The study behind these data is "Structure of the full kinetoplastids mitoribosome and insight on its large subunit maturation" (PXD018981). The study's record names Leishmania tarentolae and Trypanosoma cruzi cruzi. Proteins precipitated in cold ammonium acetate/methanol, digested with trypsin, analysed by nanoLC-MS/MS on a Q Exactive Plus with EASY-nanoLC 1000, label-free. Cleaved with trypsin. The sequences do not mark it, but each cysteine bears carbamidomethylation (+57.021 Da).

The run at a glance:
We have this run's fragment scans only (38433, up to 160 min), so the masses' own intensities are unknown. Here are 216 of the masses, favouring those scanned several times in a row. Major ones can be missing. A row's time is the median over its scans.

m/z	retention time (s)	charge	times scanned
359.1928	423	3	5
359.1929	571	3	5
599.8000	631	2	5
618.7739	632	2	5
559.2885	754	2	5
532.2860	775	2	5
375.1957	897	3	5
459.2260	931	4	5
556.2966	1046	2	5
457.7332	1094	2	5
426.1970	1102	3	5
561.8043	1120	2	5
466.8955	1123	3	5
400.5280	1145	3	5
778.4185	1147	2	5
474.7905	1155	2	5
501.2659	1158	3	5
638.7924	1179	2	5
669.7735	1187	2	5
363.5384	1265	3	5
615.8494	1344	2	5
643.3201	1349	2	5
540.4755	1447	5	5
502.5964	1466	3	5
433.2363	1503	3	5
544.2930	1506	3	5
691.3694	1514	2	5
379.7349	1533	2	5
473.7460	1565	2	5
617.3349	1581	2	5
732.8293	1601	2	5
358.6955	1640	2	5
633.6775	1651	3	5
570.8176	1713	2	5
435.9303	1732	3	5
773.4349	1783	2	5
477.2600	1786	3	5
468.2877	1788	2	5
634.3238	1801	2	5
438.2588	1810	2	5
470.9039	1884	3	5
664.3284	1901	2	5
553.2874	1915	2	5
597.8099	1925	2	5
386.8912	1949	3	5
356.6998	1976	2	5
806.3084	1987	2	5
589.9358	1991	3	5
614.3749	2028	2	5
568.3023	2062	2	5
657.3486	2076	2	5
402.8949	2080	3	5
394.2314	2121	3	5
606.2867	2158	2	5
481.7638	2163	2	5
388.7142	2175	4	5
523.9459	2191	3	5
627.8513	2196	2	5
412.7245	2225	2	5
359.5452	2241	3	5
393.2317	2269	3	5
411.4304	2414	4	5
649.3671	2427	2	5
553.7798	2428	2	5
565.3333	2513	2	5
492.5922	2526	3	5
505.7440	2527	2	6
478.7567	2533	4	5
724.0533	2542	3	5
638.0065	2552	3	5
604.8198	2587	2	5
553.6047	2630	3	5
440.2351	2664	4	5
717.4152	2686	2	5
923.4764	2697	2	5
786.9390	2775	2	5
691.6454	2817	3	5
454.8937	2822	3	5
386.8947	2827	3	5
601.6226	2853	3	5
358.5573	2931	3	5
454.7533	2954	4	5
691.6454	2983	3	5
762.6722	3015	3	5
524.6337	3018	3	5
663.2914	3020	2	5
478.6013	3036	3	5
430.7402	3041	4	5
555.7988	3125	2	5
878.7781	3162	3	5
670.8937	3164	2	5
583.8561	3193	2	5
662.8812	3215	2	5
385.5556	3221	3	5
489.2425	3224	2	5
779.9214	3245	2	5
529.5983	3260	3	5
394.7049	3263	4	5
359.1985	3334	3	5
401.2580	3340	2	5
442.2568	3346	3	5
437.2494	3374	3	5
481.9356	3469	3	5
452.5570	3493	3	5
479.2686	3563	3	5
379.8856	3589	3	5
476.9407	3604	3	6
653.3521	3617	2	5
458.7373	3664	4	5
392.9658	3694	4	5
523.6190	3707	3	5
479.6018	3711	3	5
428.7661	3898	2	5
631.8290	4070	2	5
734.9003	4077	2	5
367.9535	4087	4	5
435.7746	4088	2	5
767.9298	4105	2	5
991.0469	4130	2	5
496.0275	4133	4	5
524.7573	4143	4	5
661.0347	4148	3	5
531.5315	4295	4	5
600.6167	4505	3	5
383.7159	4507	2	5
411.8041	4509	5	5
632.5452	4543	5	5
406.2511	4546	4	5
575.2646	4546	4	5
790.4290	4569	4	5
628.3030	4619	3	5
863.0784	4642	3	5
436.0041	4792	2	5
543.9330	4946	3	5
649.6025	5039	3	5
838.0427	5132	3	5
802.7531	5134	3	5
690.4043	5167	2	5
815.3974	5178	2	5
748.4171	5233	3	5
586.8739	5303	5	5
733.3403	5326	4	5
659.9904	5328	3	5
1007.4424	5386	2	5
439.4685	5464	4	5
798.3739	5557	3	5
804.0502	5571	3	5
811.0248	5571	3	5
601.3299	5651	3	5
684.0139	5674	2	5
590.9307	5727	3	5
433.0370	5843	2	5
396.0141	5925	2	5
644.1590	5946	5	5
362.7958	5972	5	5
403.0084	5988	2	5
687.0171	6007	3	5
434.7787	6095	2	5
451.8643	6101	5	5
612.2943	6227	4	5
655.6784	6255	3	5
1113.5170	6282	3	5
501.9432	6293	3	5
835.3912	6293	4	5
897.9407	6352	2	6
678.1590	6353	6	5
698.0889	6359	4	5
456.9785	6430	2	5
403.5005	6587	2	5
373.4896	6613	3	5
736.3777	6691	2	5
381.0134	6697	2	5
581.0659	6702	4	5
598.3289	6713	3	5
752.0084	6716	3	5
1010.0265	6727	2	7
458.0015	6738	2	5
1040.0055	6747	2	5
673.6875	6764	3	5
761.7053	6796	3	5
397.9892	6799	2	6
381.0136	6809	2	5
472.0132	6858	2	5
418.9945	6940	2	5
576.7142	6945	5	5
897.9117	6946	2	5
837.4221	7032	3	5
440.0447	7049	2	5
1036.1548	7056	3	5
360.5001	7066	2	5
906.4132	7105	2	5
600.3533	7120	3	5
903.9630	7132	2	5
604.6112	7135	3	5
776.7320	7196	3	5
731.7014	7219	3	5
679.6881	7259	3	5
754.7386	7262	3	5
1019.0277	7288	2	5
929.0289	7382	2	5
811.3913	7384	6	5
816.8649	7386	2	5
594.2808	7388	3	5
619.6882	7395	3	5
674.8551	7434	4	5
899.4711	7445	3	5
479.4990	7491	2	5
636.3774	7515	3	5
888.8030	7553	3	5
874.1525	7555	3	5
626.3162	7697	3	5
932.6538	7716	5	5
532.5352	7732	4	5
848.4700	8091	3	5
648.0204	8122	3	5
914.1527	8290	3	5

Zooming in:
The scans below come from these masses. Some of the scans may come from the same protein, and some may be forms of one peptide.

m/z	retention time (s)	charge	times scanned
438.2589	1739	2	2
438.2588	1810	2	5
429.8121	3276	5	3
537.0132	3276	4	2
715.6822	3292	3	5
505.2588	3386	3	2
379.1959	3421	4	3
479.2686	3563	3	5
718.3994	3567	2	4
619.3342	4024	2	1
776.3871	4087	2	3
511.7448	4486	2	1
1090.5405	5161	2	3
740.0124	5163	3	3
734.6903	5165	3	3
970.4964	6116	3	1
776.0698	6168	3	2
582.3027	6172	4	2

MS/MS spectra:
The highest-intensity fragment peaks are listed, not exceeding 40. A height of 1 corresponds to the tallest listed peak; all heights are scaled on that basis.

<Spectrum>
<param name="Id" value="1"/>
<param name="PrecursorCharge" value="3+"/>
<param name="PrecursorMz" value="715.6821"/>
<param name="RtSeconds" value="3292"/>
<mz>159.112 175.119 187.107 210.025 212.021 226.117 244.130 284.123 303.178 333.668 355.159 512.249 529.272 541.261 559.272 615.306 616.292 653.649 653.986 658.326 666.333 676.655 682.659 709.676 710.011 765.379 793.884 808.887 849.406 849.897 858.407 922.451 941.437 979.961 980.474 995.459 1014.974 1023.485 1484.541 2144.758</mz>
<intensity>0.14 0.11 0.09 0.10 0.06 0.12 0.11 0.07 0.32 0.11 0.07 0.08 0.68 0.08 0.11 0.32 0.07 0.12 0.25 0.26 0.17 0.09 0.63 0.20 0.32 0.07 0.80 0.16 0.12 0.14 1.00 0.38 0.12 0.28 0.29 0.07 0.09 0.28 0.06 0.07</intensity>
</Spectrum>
Ions assigned: y1+ = 175.119, y2+ = 303.178, y4+ = 529.272, y5+ = 666.333, y5++ = 333.668, y8+ = 941.437, y11++ = 658.326, y13++ = 765.379, y14++ = 793.884, y15++ = 858.407, y16++ = 922.451, y16+++ = 615.306, y17++ = 979.961, y17+++ = 653.649, y18++ = 1023.485, y18+++ = 682.659, b2+ = 187.107, b5+ = 559.272, b6+ = 616.292, b15++ = 808.887, y4-NH3+ = 512.249, y9-NH3+ = 995.459, y15-H2O++ = 849.406, y15-NH3++ = 849.897, y18-NH3++ = 1014.974, b3-H2O+ = 284.123, b5-H2O+ = 541.261, a2+ = 159.112, prec-H2O+++ = 709.676, prec-NH3+++ = 710.011, internal DK = 244.130, internal PEQ = 355.159, y17+++ M+1 = 653.986
Candidate: VSDKEGVDRFASSTHPEQR, 0.99
From: Uncharacterized protein (C3747_22g74, A0A2V2XCZ8, Trypanosoma cruzi)

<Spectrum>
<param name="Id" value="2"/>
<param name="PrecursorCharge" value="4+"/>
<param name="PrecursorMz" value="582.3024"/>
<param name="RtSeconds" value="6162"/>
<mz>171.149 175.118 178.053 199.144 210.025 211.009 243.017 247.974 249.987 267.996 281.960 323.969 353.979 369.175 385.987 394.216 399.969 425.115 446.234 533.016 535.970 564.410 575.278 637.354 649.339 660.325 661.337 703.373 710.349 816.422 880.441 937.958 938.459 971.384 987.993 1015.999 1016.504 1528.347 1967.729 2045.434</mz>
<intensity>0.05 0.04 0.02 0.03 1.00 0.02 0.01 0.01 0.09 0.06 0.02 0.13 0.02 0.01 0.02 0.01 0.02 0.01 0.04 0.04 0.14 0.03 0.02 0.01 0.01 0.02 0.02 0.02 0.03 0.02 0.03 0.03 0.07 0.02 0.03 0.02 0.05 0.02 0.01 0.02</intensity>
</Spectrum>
Ions assigned: y1+ = 175.118, y4+ = 446.234, y5+ = 575.278, y6+ = 703.373, y11++ = 637.354, y15++ = 880.441, y16++ = 937.958, y18++ = 1015.999, b2+ = 199.144, a2+ = 171.149, y18++ M+1 = 1016.504
Candidate: VVPGVDEDELLRVSDKEGVDR, 0.90
From: Uncharacterized protein (C3747_22g74, A0A2V2XCZ8, Trypanosoma cruzi)

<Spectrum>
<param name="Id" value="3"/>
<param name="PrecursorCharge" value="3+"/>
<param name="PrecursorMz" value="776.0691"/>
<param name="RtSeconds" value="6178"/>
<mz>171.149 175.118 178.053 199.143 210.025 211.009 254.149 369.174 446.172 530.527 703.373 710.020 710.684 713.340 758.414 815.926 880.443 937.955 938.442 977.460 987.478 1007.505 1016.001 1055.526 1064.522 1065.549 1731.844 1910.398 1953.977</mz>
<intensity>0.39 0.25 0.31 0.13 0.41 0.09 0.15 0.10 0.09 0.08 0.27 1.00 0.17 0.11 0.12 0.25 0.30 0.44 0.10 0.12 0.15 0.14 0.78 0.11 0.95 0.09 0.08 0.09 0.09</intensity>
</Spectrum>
Same neutral mass as scan 2, at another charge and at about the same time. Shared peaks include scan 2's b2+, y1+, y6+, y15++, y16++ and y18++.
Ions assigned: y1+ = 175.118, y6+ = 703.373, y13++ = 758.414, y14++ = 815.926, y15++ = 880.443, y16++ = 937.955, y17++ = 987.478, y18++ = 1016.001, y19++ = 1064.522, y19+++ = 710.020, b2+ = 199.143, y19-H2O++ = 1055.526, a2+ = 171.149, internal VPG = 254.149, internal PGVD = 369.174
Candidate: VVPGVDEDELLRVSDKEGVDR, 0.90
From: Uncharacterized protein (C3747_22g74, A0A2V2XCZ8, Trypanosoma cruzi)

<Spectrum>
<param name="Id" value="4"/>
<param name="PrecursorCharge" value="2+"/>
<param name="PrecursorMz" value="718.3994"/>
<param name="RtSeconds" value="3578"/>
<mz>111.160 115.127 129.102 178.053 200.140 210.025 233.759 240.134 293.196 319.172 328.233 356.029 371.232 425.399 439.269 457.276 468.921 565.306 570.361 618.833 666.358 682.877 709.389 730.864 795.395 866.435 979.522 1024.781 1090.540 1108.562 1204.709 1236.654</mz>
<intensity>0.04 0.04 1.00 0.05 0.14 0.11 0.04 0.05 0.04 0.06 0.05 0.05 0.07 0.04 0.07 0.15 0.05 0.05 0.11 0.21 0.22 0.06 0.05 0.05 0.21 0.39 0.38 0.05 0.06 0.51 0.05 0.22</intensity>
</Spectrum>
Ions assigned: y3+ = 319.172, y5+ = 565.306, y6+ = 666.358, y7+ = 795.395, y8+ = 866.435, y9+ = 979.522, y10+ = 1108.562, y11+ = 1236.654, y11++ = 618.833, y12++ = 682.877, b2+ = 200.140, b3+ = 328.233, b4+ = 457.276, b5+ = 570.361, y10-H2O+ = 1090.540, b4-H2O+ = 439.269, prec-H2O++ = 709.389
Candidate: AKKELAETFVSGR, 0.99
From: Uncharacterized protein (C3747_22g74, A0A2V2XCZ8, Trypanosoma cruzi)

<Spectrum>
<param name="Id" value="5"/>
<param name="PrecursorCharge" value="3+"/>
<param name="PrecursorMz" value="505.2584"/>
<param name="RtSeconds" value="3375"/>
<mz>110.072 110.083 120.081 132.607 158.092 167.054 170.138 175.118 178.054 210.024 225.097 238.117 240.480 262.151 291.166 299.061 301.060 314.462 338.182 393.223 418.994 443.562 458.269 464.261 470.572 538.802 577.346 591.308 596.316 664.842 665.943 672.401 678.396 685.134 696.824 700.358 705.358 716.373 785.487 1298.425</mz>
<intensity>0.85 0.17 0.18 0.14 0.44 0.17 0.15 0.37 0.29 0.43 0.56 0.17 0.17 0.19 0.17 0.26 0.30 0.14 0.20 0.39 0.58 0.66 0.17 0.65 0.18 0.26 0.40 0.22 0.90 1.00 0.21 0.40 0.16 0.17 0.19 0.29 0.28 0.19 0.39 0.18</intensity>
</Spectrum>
Ions assigned: y1+ = 175.118, y3+ = 393.223, y4+ = 464.261, y5+ = 577.346, y6+ = 678.396, y9++ = 538.802, y10++ = 596.316, y11++ = 664.842, y11+++ = 443.562, y12++ = 700.358, a2+ = 158.092, imm. H = 110.072, imm. F = 120.081
Candidate: NAHDRQNTLAAFR, 0.99
From: Uncharacterized protein (C3747_22g74, A0A2V2XCZ8, Trypanosoma cruzi)

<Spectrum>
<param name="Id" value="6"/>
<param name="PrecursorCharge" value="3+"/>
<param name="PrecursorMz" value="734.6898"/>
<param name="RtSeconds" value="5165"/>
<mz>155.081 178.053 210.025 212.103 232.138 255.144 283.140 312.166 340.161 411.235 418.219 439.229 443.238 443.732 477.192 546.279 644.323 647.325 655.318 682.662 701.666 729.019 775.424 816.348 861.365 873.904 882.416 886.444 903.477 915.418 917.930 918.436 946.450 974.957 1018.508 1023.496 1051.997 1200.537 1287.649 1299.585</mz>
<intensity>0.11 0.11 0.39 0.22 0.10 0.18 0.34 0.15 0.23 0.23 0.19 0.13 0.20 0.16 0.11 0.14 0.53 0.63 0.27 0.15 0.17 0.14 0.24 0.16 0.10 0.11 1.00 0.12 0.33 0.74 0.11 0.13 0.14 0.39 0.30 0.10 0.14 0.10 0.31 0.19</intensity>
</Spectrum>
Ions assigned: y2+ = 232.138, y3+ = 418.219, y4+ = 546.279, y5+ = 647.325, y6+ = 775.424, y7+ = 903.477, y8+ = 1018.508, y11+ = 1287.649, y11++ = 644.323, y15++ = 882.416, y16++ = 917.930, y17++ = 946.450, y18++ = 974.957, y19++ = 1023.496, y19+++ = 682.662, y20++ = 1051.997, y20+++ = 701.666, b6+ = 439.229, b10+ = 915.418, b14+ = 1299.585, y7-NH3+ = 886.444, y7-H2O++ = 443.238, y7-NH3++ = 443.732, y15-NH3++ = 873.904, a6+ = 411.235, prec-NH3+++ = 729.019, internal GP = 155.081, internal GPG = 212.103, internal PGGA = 283.140, internal PIE(+21.98)D = 477.192, y16++ M+1 = 918.436
Candidate: VGPGGAPIEDPTADQKTQWGR plus a sodium ion in place of a proton (+21.982 Da), site not determined, 0.90
From: Uncharacterized protein (C3747_22g74, A0A2V2XCZ8, Trypanosoma cruzi)

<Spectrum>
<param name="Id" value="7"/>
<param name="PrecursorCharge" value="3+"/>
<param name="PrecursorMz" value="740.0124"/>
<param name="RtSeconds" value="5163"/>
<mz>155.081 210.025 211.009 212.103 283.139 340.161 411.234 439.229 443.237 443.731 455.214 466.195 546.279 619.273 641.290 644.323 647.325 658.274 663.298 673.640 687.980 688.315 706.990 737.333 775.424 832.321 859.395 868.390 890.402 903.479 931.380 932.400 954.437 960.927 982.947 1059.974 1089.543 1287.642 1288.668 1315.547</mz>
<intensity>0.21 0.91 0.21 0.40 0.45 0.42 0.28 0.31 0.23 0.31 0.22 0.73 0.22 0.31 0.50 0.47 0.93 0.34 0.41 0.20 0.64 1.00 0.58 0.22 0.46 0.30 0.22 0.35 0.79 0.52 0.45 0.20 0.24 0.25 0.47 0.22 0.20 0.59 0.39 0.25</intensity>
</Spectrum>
Compared with scan 6, the neutral mass is about 15.97 Da heavier. The peaks in common include that scan's b6+, y4+, y5+, y6+, y7+, y11+ and y11++. Shifted by that mass, divided by the ion's charge: scan 6's b10+ to 931.380, b14+ to 1315.547, y15++ to 890.402, y17++ to 954.437, y18++ to 982.947.
Ions assigned: y4+ = 546.279, y5+ = 647.325, y6+ = 775.424, y7+ = 903.479, y9+ = 1089.543, y11+ = 1287.642, y11++ = 644.323, y15++ = 890.402, y17++ = 954.437, y18++ = 982.947, y19+++ = 687.980, y20++ = 1059.974, y20+++ = 706.990, b6+ = 439.229, b10+ = 931.380, b14+ = 1315.547, y7-H2O++ = 443.237, y7-NH3++ = 443.731, a6+ = 411.234, internal GP = 155.081, internal GPG = 212.103, internal PGGA = 283.139, y19+++ M+1 = 688.315
Candidate: VGPGGAPIEDPTADQKTQWGR and a calcium ion in place of two protons (+37.947 Da), position not fixed by the fragments, 0.90
From: Uncharacterized protein (C3747_22g74, A0A2V2XCZ8, Trypanosoma cruzi)

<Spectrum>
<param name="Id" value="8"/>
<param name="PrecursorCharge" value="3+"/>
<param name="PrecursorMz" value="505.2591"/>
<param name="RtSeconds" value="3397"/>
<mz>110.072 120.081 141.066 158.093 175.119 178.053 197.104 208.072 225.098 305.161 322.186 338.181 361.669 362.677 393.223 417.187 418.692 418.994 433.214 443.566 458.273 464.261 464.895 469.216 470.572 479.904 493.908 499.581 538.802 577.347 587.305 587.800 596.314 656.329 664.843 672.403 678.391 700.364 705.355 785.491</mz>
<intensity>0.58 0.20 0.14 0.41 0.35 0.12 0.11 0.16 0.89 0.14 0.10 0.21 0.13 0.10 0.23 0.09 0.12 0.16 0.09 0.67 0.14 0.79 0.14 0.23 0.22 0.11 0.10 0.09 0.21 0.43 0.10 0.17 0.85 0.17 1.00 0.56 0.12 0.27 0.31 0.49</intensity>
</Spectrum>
The same precursor as scan 5 and at about the same time. Shared peaks include that scan's y4+, y5+, y6+, y9++, y10++, y11++, y11+++ and y12++.
Ions assigned: y1+ = 175.119, y2+ = 322.186, y3+ = 393.223, y4+ = 464.261, y5+ = 577.347, y6+ = 678.391, y9++ = 538.802, y10++ = 596.314, y11++ = 664.843, y11+++ = 443.566, y12++ = 700.364, b6++ = 361.669, b7++ = 418.692, b8++ = 469.216, y2-NH3+ = 305.161, y10-H2O++ = 587.305, y11-NH3++ = 656.329, a2+ = 158.093, prec-NH3+++ = 499.581, imm. H = 110.072, imm. F = 120.081
Candidate: NAHDRQNTLAAFR, 0.99
From: Uncharacterized protein (C3747_22g74, A0A2V2XCZ8, Trypanosoma cruzi)

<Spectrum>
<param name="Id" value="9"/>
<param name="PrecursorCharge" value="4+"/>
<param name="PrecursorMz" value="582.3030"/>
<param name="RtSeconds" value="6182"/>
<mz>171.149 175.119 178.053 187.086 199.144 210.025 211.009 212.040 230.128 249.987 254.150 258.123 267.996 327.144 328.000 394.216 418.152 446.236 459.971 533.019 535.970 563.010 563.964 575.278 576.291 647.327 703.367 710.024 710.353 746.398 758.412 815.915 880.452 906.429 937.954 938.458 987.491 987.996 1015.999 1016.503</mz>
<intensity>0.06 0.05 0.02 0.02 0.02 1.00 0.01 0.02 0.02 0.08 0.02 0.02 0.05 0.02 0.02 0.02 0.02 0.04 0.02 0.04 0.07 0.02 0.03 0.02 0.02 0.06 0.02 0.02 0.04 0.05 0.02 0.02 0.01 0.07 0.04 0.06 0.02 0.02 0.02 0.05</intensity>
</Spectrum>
The same precursor as scan 2 and at about the same time. The peaks in common include that scan's b2+, y1+, y4+, y5+, y6+, y15++, y16++ and y18++.
Ions assigned: y1+ = 175.119, y4+ = 446.236, y5+ = 575.278, y6+ = 703.367, y13++ = 758.412, y14++ = 815.915, y15++ = 880.452, y16++ = 937.954, y17++ = 987.491, y18++ = 1015.999, y19+++ = 710.024, b2+ = 199.144, b14-NH3++ = 746.398, a2+ = 171.149, y19+++ M+1 = 710.353, y16++ M+1 = 938.458, y17++ M+1 = 987.996
Candidate: VVPGVDEDELLRVSDKEGVDR, 0.99
From: Uncharacterized protein (C3747_22g74, A0A2V2XCZ8, Trypanosoma cruzi)

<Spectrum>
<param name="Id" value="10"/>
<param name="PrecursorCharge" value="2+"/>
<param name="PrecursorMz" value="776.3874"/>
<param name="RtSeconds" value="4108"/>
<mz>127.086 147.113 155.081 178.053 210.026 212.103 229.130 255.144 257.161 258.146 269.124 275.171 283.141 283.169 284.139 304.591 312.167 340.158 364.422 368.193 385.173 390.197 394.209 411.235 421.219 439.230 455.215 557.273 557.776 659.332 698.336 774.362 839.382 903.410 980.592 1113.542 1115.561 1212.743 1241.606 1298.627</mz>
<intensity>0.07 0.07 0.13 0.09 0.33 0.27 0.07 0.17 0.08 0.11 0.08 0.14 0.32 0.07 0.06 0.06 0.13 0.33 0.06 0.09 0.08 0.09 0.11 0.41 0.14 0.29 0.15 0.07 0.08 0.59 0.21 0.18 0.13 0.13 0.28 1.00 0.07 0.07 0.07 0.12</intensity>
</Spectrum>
Compared with scan 6, the neutral mass is about 650.29 Da lighter. Shared peaks include that scan's b6+. Shifted by that mass, divided by the ion's charge: that scan's y15++ to 557.273 (y10++ here), y19++ to 698.336 (y14++ here).
Ions assigned: y1+ = 147.113, y2+ = 275.171, y3+ = 390.197, y6+ = 659.332, y7+ = 774.362, y8+ = 903.410, y10+ = 1113.542, y10++ = 557.273, y12+ = 1241.606, y13+ = 1298.627, y14++ = 698.336, b5+ = 368.193, b6+ = 439.230, y2-H2O+ = 257.161, y2-NH3+ = 258.146, b6-H2O+ = 421.219, a6+ = 411.235, internal GP-CO = 127.086, internal GP = 155.081, internal GPG = 212.103, internal GPGG = 269.124, internal PGGA = 283.141, internal DPTA = 385.173, internal PIED = 455.215, y10++ M+1 = 557.776
Candidate: VGPGGAPIEDPTADQK, 0.99
From: Uncharacterized protein (C3747_22g74, A0A2V2XCZ8, Trypanosoma cruzi)

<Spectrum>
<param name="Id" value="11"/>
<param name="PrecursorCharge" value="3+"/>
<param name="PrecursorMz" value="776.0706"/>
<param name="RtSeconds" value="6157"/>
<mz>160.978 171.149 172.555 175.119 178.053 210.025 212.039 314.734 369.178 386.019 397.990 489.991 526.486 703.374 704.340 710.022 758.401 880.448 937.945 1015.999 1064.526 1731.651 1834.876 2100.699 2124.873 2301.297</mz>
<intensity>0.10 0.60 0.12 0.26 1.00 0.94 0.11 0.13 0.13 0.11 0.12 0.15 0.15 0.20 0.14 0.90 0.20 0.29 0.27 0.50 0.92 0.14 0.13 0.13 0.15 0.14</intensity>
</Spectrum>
Same precursor as scan 3 and at about the same time. Shared peaks include scan 3's y1+, y6+, y13++, y15++, y16++, y18++, y19++ and y19+++.
Ions assigned: y1+ = 175.119, y6+ = 703.374, y13++ = 758.401, y15++ = 880.448, y16++ = 937.945, y18++ = 1015.999, y19++ = 1064.526, y19+++ = 710.022, a2+ = 171.149, internal PGVD = 369.178
Candidate: VVPGVDEDELLRVSDKEGVDR, 0.90
From: Uncharacterized protein (C3747_22g74, A0A2V2XCZ8, Trypanosoma cruzi)

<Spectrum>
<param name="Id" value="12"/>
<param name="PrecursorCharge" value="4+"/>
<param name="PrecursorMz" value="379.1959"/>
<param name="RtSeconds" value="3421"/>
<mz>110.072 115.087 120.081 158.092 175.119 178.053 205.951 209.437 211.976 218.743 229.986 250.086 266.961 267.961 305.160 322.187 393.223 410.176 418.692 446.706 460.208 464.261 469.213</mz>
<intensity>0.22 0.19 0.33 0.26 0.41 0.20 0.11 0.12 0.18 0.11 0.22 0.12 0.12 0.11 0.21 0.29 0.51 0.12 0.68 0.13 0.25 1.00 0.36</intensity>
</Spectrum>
The same neutral mass as scan 8, in a different charge state and at about the same time. Shared peaks include that scan's b7++, b8++, y1+, y2+, y3+ and y4+.
Ions assigned: y1+ = 175.119, y2+ = 322.187, y3+ = 393.223, y4+ = 464.261, b7++ = 418.692, b8++ = 469.213, y2-NH3+ = 305.160, b7-NH3++ = 410.176, b8-H2O++ = 460.208, a2+ = 158.092, imm. H = 110.072, imm. F = 120.081
Candidate: NAHDRQNTLAAFR, 0.99
From: Uncharacterized protein (C3747_22g74, A0A2V2XCZ8, Trypanosoma cruzi)

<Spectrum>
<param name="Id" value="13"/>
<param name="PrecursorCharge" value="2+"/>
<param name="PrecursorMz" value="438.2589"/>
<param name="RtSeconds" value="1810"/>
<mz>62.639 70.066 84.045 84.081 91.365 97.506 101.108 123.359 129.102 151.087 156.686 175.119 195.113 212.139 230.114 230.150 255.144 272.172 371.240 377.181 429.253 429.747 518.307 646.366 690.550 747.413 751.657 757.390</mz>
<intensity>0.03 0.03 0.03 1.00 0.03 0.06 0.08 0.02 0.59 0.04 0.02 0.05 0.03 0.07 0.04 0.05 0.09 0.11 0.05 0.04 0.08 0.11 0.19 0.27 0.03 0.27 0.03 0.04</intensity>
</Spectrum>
Ions assigned: y1+ = 175.119, y2+ = 272.172, y3+ = 371.240, y4+ = 518.307, y5+ = 646.366, y6+ = 747.413, b2+ = 230.150, y2-NH3+ = 255.144, b2-H2O+ = 212.139, a1+ = 101.108, prec-H2O++ = 429.253, prec-NH3++ = 429.747, internal TQ = 230.114, internal TQF = 377.181, imm. P = 70.066, imm. Q-NH3 = 84.045, imm. K-NH3 = 84.081
Candidate: KTQFVPR, 0.99
From: Uncharacterized protein (C3747_22g74, A0A2V2XCZ8, Trypanosoma cruzi)

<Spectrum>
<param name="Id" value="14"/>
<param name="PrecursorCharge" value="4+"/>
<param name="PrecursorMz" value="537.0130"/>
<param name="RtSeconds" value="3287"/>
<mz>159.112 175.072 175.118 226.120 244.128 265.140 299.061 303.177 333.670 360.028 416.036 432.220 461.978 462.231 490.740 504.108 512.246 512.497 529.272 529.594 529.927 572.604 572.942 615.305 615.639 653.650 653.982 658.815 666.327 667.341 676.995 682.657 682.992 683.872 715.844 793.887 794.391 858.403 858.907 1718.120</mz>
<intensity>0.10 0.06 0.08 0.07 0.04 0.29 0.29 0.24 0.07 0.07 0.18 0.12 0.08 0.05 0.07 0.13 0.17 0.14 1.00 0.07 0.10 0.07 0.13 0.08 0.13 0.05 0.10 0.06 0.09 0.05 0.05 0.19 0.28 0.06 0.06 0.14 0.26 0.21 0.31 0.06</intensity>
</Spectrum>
The same neutral mass as scan 1, in a different charge state and at about the same time. Shared peaks include that scan's y4+, y5+, y5++, y14++, y15++, y16+++, y17+++ and y18+++.
Ions assigned: y1+ = 175.118, y2+ = 303.177, y3+ = 432.220, y4+ = 529.272, y4++ = 265.140, y5+ = 666.327, y5++ = 333.670, y12++ = 715.844, y14++ = 793.887, y14+++ = 529.594, y15++ = 858.403, y15+++ = 572.604, y16+++ = 615.305, y17+++ = 653.650, y18+++ = 682.657, y4-NH3+ = 512.246, a2+ = 159.112, internal SS = 175.072, internal DK = 244.128, y14+++ M+1 = 529.927, y15+++ M+1 = 572.942, y16+++ M+1 = 615.639, y17+++ M+1 = 653.982, y18+++ M+1 = 682.992, y14++ M+1 = 794.391, y15++ M+1 = 858.907
Candidate: VSDKEGVDRFASSTHPEQR, 0.99
From: Uncharacterized protein (C3747_22g74, A0A2V2XCZ8, Trypanosoma cruzi)

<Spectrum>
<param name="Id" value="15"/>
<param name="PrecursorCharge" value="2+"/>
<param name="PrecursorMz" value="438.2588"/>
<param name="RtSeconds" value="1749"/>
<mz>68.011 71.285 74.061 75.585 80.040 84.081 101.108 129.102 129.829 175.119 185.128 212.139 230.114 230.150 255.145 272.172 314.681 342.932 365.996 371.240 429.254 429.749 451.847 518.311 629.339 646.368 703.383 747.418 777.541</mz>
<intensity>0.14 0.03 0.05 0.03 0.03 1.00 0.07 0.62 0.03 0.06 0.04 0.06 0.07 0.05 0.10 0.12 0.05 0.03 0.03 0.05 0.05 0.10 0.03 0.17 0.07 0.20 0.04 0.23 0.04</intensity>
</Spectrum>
The same precursor as scan 13. The peaks in common include scan 13's b2+, y1+, y2+, y3+, y4+, y5+ and y6+.
Ions assigned: y1+ = 175.119, y2+ = 272.172, y3+ = 371.240, y4+ = 518.311, y5+ = 646.368, y6+ = 747.418, b2+ = 230.150, y2-NH3+ = 255.145, y5-NH3+ = 629.339, b2-H2O+ = 212.139, a1+ = 101.108, prec-H2O++ = 429.254, prec-NH3++ = 429.749, imm. T = 74.061, imm. K-NH3 = 84.081
Candidate: KTQFVPR, 0.99
From: Uncharacterized protein (C3747_22g74, A0A2V2XCZ8, Trypanosoma cruzi)

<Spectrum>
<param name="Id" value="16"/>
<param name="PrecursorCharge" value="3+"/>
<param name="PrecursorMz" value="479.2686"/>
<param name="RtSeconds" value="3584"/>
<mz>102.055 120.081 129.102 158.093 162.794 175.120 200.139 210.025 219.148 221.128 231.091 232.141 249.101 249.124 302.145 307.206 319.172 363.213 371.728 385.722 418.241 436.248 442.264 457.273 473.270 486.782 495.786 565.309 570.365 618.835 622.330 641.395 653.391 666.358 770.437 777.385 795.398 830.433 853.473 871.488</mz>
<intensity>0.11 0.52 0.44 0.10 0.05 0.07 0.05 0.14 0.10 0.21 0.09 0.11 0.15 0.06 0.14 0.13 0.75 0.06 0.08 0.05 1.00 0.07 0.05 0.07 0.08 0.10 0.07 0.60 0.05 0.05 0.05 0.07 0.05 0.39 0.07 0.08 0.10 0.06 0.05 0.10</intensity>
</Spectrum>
Same neutral mass as scan 4, at another charge and at about the same time. Shared peaks include scan 4's b2+, b4+, b5+, y3+, y5+, y6+, y7+ and y11++.
Ions assigned: y1+ = 175.120, y2+ = 232.141, y3+ = 319.172, y4+ = 418.241, y5+ = 565.309, y6+ = 666.358, y7+ = 795.398, y11++ = 618.835, b2+ = 200.139, b4+ = 457.273, b5+ = 570.365, b6+ = 641.395, b7+ = 770.437, b7++ = 385.722, b8+ = 871.488, b8++ = 436.248, y1-NH3+ = 158.093, y3-NH3+ = 302.145, y7-H2O+ = 777.385, b8-H2O+ = 853.473, b12-H2O++ = 622.330, prec-H2O+++ = 473.270, internal TF-CO = 221.128, internal TF = 249.124, internal KELA = 442.264, imm. E = 102.055, imm. F = 120.081
Candidate: AKKELAETFVSGR, 0.99
From: Uncharacterized protein (C3747_22g74, A0A2V2XCZ8, Trypanosoma cruzi)

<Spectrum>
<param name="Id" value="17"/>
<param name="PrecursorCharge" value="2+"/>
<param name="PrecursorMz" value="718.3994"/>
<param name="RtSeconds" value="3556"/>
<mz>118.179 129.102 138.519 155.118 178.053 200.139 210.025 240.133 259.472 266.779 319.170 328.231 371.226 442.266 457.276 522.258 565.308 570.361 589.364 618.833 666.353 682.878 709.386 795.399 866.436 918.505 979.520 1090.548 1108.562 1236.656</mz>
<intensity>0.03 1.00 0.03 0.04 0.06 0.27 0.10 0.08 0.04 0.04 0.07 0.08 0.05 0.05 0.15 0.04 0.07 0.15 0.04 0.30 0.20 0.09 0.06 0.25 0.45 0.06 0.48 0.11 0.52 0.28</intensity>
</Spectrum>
The same precursor as scan 4 and at about the same time. Recurring here: that scan's y6+, y7+, y8+, y9+, y10+, y11+, y11++ and y12++.
Ions assigned: y3+ = 319.170, y5+ = 565.308, y6+ = 666.353, y7+ = 795.399, y8+ = 866.436, y9+ = 979.520, y10+ = 1108.562, y11+ = 1236.656, y11++ = 618.833, y12++ = 682.878, b2+ = 200.139, b3+ = 328.231, b4+ = 457.276, b5+ = 570.361, y10-H2O+ = 1090.548, prec-H2O++ = 709.386, internal KEL = 371.226, internal KELA = 442.266
Candidate: AKKELAETFVSGR, 0.99
From: Uncharacterized protein (C3747_22g74, A0A2V2XCZ8, Trypanosoma cruzi)

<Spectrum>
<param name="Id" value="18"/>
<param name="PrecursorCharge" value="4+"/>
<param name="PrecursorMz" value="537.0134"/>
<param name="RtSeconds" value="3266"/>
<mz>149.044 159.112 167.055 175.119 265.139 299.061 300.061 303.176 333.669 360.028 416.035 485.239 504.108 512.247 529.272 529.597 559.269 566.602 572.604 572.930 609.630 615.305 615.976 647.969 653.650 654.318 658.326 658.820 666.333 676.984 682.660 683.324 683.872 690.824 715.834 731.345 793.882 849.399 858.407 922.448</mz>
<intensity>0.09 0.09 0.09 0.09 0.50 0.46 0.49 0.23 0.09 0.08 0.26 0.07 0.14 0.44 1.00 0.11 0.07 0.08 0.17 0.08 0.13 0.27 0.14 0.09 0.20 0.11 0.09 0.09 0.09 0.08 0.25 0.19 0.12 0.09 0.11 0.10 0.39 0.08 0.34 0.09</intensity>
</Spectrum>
Same neutral mass as scan 1, at another charge and at about the same time. Shared peaks include scan 1's y5++, y11++, y14++, y15++, y16++, y16+++, y17+++ and y18+++.
Ions assigned: y1+ = 175.119, y2+ = 303.176, y4+ = 529.272, y4++ = 265.139, y5+ = 666.333, y5++ = 333.669, y11++ = 658.326, y12++ = 715.834, y14++ = 793.882, y14+++ = 529.597, y15++ = 858.407, y15+++ = 572.604, y16++ = 922.448, y16+++ = 615.305, y17+++ = 653.650, y18+++ = 682.660, b5+ = 559.269, y4-NH3+ = 512.247, y15-H2O++ = 849.399, b9-NH3++ = 485.239, b14-H2O++ = 731.345, a2+ = 159.112
Candidate: VSDKEGVDRFASSTHPEQR, 0.99
From: Uncharacterized protein (C3747_22g74, A0A2V2XCZ8, Trypanosoma cruzi)

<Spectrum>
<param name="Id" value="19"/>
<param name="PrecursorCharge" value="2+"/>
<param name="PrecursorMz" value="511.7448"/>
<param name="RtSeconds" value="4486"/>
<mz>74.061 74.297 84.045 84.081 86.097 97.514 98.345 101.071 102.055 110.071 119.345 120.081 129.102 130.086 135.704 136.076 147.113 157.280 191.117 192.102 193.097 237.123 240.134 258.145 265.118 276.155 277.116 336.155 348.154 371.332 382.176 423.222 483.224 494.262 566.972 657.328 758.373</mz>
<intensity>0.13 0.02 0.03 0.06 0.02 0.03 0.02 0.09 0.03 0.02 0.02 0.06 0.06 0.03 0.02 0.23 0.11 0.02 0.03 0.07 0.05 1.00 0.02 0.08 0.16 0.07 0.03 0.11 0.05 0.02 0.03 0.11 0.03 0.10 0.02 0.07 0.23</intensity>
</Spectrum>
Ions assigned: y1+ = 147.113, y2+ = 276.155, y3+ = 423.222, y4+ = 494.262, y5+ = 657.328, y6+ = 758.373, b2+ = 265.118, y1-H2O+ = 129.102, y1-NH3+ = 130.086, y2-H2O+ = 258.145, b3-H2O+ = 348.154, a1+ = 74.061, a2+ = 237.123, internal FE = 277.116, internal TYA = 336.155, internal YAF = 382.176, internal TYAF = 483.224, imm. E-H2O = 84.045, imm. K-NH3 = 84.081, imm. E = 102.055, imm. F = 120.081, imm. Y = 136.076
Candidate: TYTYAFEK, 0.99
From: Uncharacterized protein (C3747_22g74, A0A2V2XCZ8, Trypanosoma cruzi)

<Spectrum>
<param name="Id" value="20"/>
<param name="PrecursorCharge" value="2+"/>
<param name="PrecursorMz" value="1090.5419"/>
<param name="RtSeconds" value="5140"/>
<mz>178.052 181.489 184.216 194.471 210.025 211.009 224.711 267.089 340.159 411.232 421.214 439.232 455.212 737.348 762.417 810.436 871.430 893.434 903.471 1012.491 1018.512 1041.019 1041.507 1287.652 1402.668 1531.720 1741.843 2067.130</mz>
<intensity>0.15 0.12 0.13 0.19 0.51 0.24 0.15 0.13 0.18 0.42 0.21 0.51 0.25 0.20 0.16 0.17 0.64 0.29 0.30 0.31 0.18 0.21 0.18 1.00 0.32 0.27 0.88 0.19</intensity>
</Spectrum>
Compared with scan 6, the neutral mass is about 21.98 Da lighter. The peaks in common include scan 6's b6+, y7+, y8+ and y11+. Moved by the same mass, divided by the ion's charge: scan 6's b10+ to 893.434, y15++ to 871.430, y19++ to 1012.491, y20++ to 1041.019.
Ions assigned: y7+ = 903.471, y8+ = 1018.512, y11+ = 1287.652, y12+ = 1402.668, y13+ = 1531.720, y15+ = 1741.843, y15++ = 871.430, y19++ = 1012.491, y20++ = 1041.019, b6+ = 439.232, b10+ = 893.434, b6-H2O+ = 421.214, a6+ = 411.232, internal PIED = 455.212
Candidate: VGPGGAPIEDPTADQKTQWGR, 0.90
From: Uncharacterized protein (C3747_22g74, A0A2V2XCZ8, Trypanosoma cruzi)

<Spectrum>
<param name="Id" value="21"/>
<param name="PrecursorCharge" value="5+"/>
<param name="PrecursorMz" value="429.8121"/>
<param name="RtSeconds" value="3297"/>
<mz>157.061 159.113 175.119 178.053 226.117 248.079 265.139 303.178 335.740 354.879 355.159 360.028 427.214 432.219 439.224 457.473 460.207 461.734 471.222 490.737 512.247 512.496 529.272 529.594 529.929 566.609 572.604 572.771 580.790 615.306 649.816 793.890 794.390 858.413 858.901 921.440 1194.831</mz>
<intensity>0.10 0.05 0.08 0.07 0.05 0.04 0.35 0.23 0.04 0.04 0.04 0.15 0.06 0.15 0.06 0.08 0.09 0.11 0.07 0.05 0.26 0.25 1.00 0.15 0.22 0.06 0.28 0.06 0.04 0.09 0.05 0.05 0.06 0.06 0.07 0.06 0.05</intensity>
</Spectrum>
Same neutral mass as scan 1, at another charge and at about the same time. The peaks in common include that scan's y1+, y2+, y4+, y14++, y15++ and y16+++.
Ions assigned: y1+ = 175.119, y2+ = 303.178, y3+ = 432.219, y4+ = 529.272, y4++ = 265.139, y8++ = 471.222, y11+++ = 439.224, y14++ = 793.890, y14+++ = 529.594, y15++ = 858.413, y15+++ = 572.604, y16+++ = 615.306, y4-NH3+ = 512.247, y11-NH3++ = 649.816, a2+ = 159.113, internal PEQ = 355.159, internal SDKE = 460.207, y14+++ M+1 = 529.929, y14++ M+1 = 794.390
Candidate: VSDKEGVDRFASSTHPEQR, 0.99
From: Uncharacterized protein (C3747_22g74, A0A2V2XCZ8, Trypanosoma cruzi)

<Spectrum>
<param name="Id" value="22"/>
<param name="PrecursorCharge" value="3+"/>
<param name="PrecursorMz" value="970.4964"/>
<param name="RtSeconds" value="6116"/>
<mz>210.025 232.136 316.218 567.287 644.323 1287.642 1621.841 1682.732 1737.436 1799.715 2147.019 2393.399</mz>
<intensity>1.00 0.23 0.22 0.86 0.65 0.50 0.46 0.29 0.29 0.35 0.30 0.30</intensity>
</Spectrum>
Ions assigned: y2+ = 232.136, y11+ = 1287.642, y11++ = 644.323, b16+ = 1621.841
Candidate: TQFVPRVGPGGAPIEDPTADQKTQWGR selected as M+1, 0.60 or another sequence or form, 0.40
From: Uncharacterized protein (C3747_22g74, A0A2V2XCZ8, Trypanosoma cruzi), if the peptide is right

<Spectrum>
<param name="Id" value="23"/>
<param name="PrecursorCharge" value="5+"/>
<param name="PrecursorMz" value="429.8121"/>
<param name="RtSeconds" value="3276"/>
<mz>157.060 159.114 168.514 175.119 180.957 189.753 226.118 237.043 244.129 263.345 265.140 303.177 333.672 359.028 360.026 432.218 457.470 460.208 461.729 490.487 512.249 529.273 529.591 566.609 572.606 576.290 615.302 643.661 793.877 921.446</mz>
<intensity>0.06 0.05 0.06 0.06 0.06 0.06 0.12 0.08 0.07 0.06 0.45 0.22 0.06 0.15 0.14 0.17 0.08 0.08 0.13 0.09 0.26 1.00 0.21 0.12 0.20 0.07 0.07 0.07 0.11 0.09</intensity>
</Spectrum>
Same precursor as scan 21 and at about the same time. The peaks in common include that scan's y2+, y3+, y4+, y4++, y14++, y14+++, y15+++ and y16+++.
Ions assigned: y1+ = 175.119, y2+ = 303.177, y3+ = 432.218, y4+ = 529.273, y4++ = 265.140, y5++ = 333.672, y14++ = 793.877, y14+++ = 529.591, y15+++ = 572.606, y16+++ = 615.302, y4-NH3+ = 512.249, a2+ = 159.114, internal DK = 244.129
Candidate: VSDKEGVDRFASSTHPEQR, 0.90
From: Uncharacterized protein (C3747_22g74, A0A2V2XCZ8, Trypanosoma cruzi)

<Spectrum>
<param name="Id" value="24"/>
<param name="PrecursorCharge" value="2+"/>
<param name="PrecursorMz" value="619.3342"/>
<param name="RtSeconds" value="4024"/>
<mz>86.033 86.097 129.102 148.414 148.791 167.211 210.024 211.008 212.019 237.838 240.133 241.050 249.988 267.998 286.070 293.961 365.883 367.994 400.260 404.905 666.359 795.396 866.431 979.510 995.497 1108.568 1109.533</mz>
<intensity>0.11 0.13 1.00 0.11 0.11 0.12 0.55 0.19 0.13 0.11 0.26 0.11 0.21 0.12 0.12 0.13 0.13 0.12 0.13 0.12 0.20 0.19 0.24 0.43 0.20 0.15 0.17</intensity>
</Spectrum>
Ions assigned: y6+ = 666.359, y7+ = 795.396, y8+ = 866.431, y9+ = 979.510, y10+ = 1108.568, b2-H2O+ = 240.133, imm. L/I = 86.097
Candidate: KELAETFVSGR selected as M+1, 0.99
From: Uncharacterized protein (C3747_22g74, A0A2V2XCZ8, Trypanosoma cruzi)

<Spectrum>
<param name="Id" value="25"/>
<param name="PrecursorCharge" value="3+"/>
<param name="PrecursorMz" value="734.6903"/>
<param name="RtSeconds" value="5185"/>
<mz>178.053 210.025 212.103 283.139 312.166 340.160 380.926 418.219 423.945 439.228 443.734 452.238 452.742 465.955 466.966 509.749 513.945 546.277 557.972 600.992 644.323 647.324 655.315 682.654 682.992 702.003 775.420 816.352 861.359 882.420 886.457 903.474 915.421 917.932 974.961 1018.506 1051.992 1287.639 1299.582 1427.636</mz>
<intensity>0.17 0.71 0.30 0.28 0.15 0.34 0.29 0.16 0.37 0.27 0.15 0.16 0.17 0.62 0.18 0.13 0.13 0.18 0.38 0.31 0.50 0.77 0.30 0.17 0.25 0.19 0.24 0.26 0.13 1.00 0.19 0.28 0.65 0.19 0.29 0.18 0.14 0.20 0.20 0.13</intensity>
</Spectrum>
The same precursor as scan 6 and at about the same time. The peaks in common include scan 6's y8+, y11+, y11++, y15++, y16++, y18++, y19+++ and y20++.
Ions assigned: y3+ = 418.219, y4+ = 546.277, y5+ = 647.324, y6+ = 775.420, y7+ = 903.474, y7++ = 452.238, y8+ = 1018.506, y8++ = 509.749, y11+ = 1287.639, y11++ = 644.323, y15++ = 882.420, y16++ = 917.932, y18++ = 974.961, y19+++ = 682.654, y20++ = 1051.992, b6+ = 439.228, b10+ = 915.421, b14+ = 1299.582, b15+ = 1427.636, y7-NH3+ = 886.457, y7-NH3++ = 443.734, internal GPG = 212.103, internal PGGA = 283.139, y7++ M+1 = 452.742, y19+++ M+1 = 682.992
Candidate: VGPGGAPIEDPTADQKTQWGR and a sodium ion in place of a proton (+21.982 Da), position not fixed by the fragments, 0.90
From: Uncharacterized protein (C3747_22g74, A0A2V2XCZ8, Trypanosoma cruzi)

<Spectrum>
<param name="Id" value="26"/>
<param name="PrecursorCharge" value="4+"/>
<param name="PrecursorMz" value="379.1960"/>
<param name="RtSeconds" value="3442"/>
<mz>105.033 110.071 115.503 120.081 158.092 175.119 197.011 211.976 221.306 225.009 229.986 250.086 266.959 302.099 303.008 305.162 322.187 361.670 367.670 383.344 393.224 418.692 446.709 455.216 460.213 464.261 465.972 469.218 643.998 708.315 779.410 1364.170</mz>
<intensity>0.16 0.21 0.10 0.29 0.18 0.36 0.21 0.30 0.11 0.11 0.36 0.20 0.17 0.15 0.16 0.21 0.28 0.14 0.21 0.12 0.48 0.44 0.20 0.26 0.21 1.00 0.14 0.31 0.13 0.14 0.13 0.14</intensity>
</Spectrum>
Same precursor as scan 12 and at about the same time. The peaks in common include that scan's b7++, b8++, y1+, y2+, y3+ and y4+.
Ions assigned: y1+ = 175.119, y2+ = 322.187, y3+ = 393.224, y4+ = 464.261, b6++ = 361.670, b7++ = 418.692, b8++ = 469.218, y2-NH3+ = 305.162, b8-H2O++ = 460.213, a2+ = 158.092, imm. H = 110.071, imm. F = 120.081
Candidate: NAHDRQNTLAAFR, 0.99
From: Uncharacterized protein (C3747_22g74, A0A2V2XCZ8, Trypanosoma cruzi)

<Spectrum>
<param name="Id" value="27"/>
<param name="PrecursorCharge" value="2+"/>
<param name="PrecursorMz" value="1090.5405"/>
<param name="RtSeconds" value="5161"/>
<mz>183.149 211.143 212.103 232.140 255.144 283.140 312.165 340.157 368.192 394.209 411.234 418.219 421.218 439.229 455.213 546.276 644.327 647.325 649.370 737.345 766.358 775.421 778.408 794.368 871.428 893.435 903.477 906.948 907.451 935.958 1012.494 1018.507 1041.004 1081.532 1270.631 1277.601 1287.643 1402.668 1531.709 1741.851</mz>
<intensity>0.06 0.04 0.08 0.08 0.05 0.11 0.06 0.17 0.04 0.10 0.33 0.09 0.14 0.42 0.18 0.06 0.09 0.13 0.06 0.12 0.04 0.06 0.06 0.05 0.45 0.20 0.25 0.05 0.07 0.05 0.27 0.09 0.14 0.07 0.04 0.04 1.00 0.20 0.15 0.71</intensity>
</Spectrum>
Same precursor as scan 20 and at about the same time. Shared peaks include that scan's y8+, y11+, y12+, y13+, y15+, y15++, y19++ and y20++.
Ions assigned: y2+ = 232.140, y3+ = 418.219, y4+ = 546.276, y5+ = 647.325, y6+ = 775.421, y7+ = 903.477, y8+ = 1018.507, y11+ = 1287.643, y11++ = 644.327, y12+ = 1402.668, y13+ = 1531.709, y13++ = 766.358, y15+ = 1741.851, y15++ = 871.428, y16++ = 906.948, y19++ = 1012.494, y20++ = 1041.004, b5+ = 368.192, b6+ = 439.229, b8+ = 649.370, b9+ = 778.408, b10+ = 893.435, b14+ = 1277.601, b6-H2O+ = 421.218, a6+ = 411.234, prec-H2O++ = 1081.532, internal PI-CO = 183.149, internal PI = 211.143, internal GPG = 212.103, internal PGGA = 283.140, internal PIED = 455.213, y16++ M+1 = 907.451
Candidate: VGPGGAPIEDPTADQKTQWGR, 0.99
From: Uncharacterized protein (C3747_22g74, A0A2V2XCZ8, Trypanosoma cruzi)

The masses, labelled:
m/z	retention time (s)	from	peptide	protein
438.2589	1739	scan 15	KTQFVPR	Uncharacterized protein (A0A2V2XCZ8)
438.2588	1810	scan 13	KTQFVPR	Uncharacterized protein (A0A2V2XCZ8)
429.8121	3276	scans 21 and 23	VSDKEGVDRFASSTHPEQR	Uncharacterized protein (A0A2V2XCZ8)
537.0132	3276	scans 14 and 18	VSDKEGVDRFASSTHPEQR	Uncharacterized protein (A0A2V2XCZ8)
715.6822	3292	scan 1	VSDKEGVDRFASSTHPEQR	Uncharacterized protein (A0A2V2XCZ8)
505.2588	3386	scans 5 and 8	NAHDRQNTLAAFR	Uncharacterized protein (A0A2V2XCZ8)
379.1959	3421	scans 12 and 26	NAHDRQNTLAAFR	Uncharacterized protein (A0A2V2XCZ8)
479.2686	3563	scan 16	AKKELAETFVSGR	Uncharacterized protein (A0A2V2XCZ8)
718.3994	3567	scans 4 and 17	AKKELAETFVSGR	Uncharacterized protein (A0A2V2XCZ8)
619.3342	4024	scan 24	KELAETFVSGR selected as M+1	Uncharacterized protein (A0A2V2XCZ8)
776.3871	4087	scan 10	VGPGGAPIEDPTADQK	Uncharacterized protein (A0A2V2XCZ8)
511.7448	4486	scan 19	TYTYAFEK	Uncharacterized protein (A0A2V2XCZ8)
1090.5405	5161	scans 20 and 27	VGPGGAPIEDPTADQKTQWGR	Uncharacterized protein (A0A2V2XCZ8)
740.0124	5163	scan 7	VGPGGAPIEDPTADQKTQWGR + a calcium ion in place of two protons (+37.947 Da) (site open)	Uncharacterized protein (A0A2V2XCZ8)
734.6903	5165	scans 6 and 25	VGPGGAPIEDPTADQKTQWGR + a sodium ion in place of a proton (+21.982 Da) (site open)	Uncharacterized protein (A0A2V2XCZ8)
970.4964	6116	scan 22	TQFVPRVGPGGAPIEDPTADQKTQWGR selected as M+1 (uncertain)	Uncharacterized protein (A0A2V2XCZ8), if the peptide is right
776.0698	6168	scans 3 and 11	VVPGVDEDELLRVSDKEGVDR	Uncharacterized protein (A0A2V2XCZ8)
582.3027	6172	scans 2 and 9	VVPGVDEDELLRVSDKEGVDR	Uncharacterized protein (A0A2V2XCZ8)

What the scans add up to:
- Scans 1, 2, 3, 4, 5, 6, 7, 8, 9, 10, 11, 12, 13, 14, 15, 16, 17, 18, 19, 20, 21, 23, 24, 25, 26 and 27: 9 peptides of Uncharacterized protein (C3747_22g74, A0A2V2XCZ8, Trypanosoma cruzi). These scans cover residues 1033-1045 and 1073-1152 of its 1152 residues. Scan 22 may belong here too.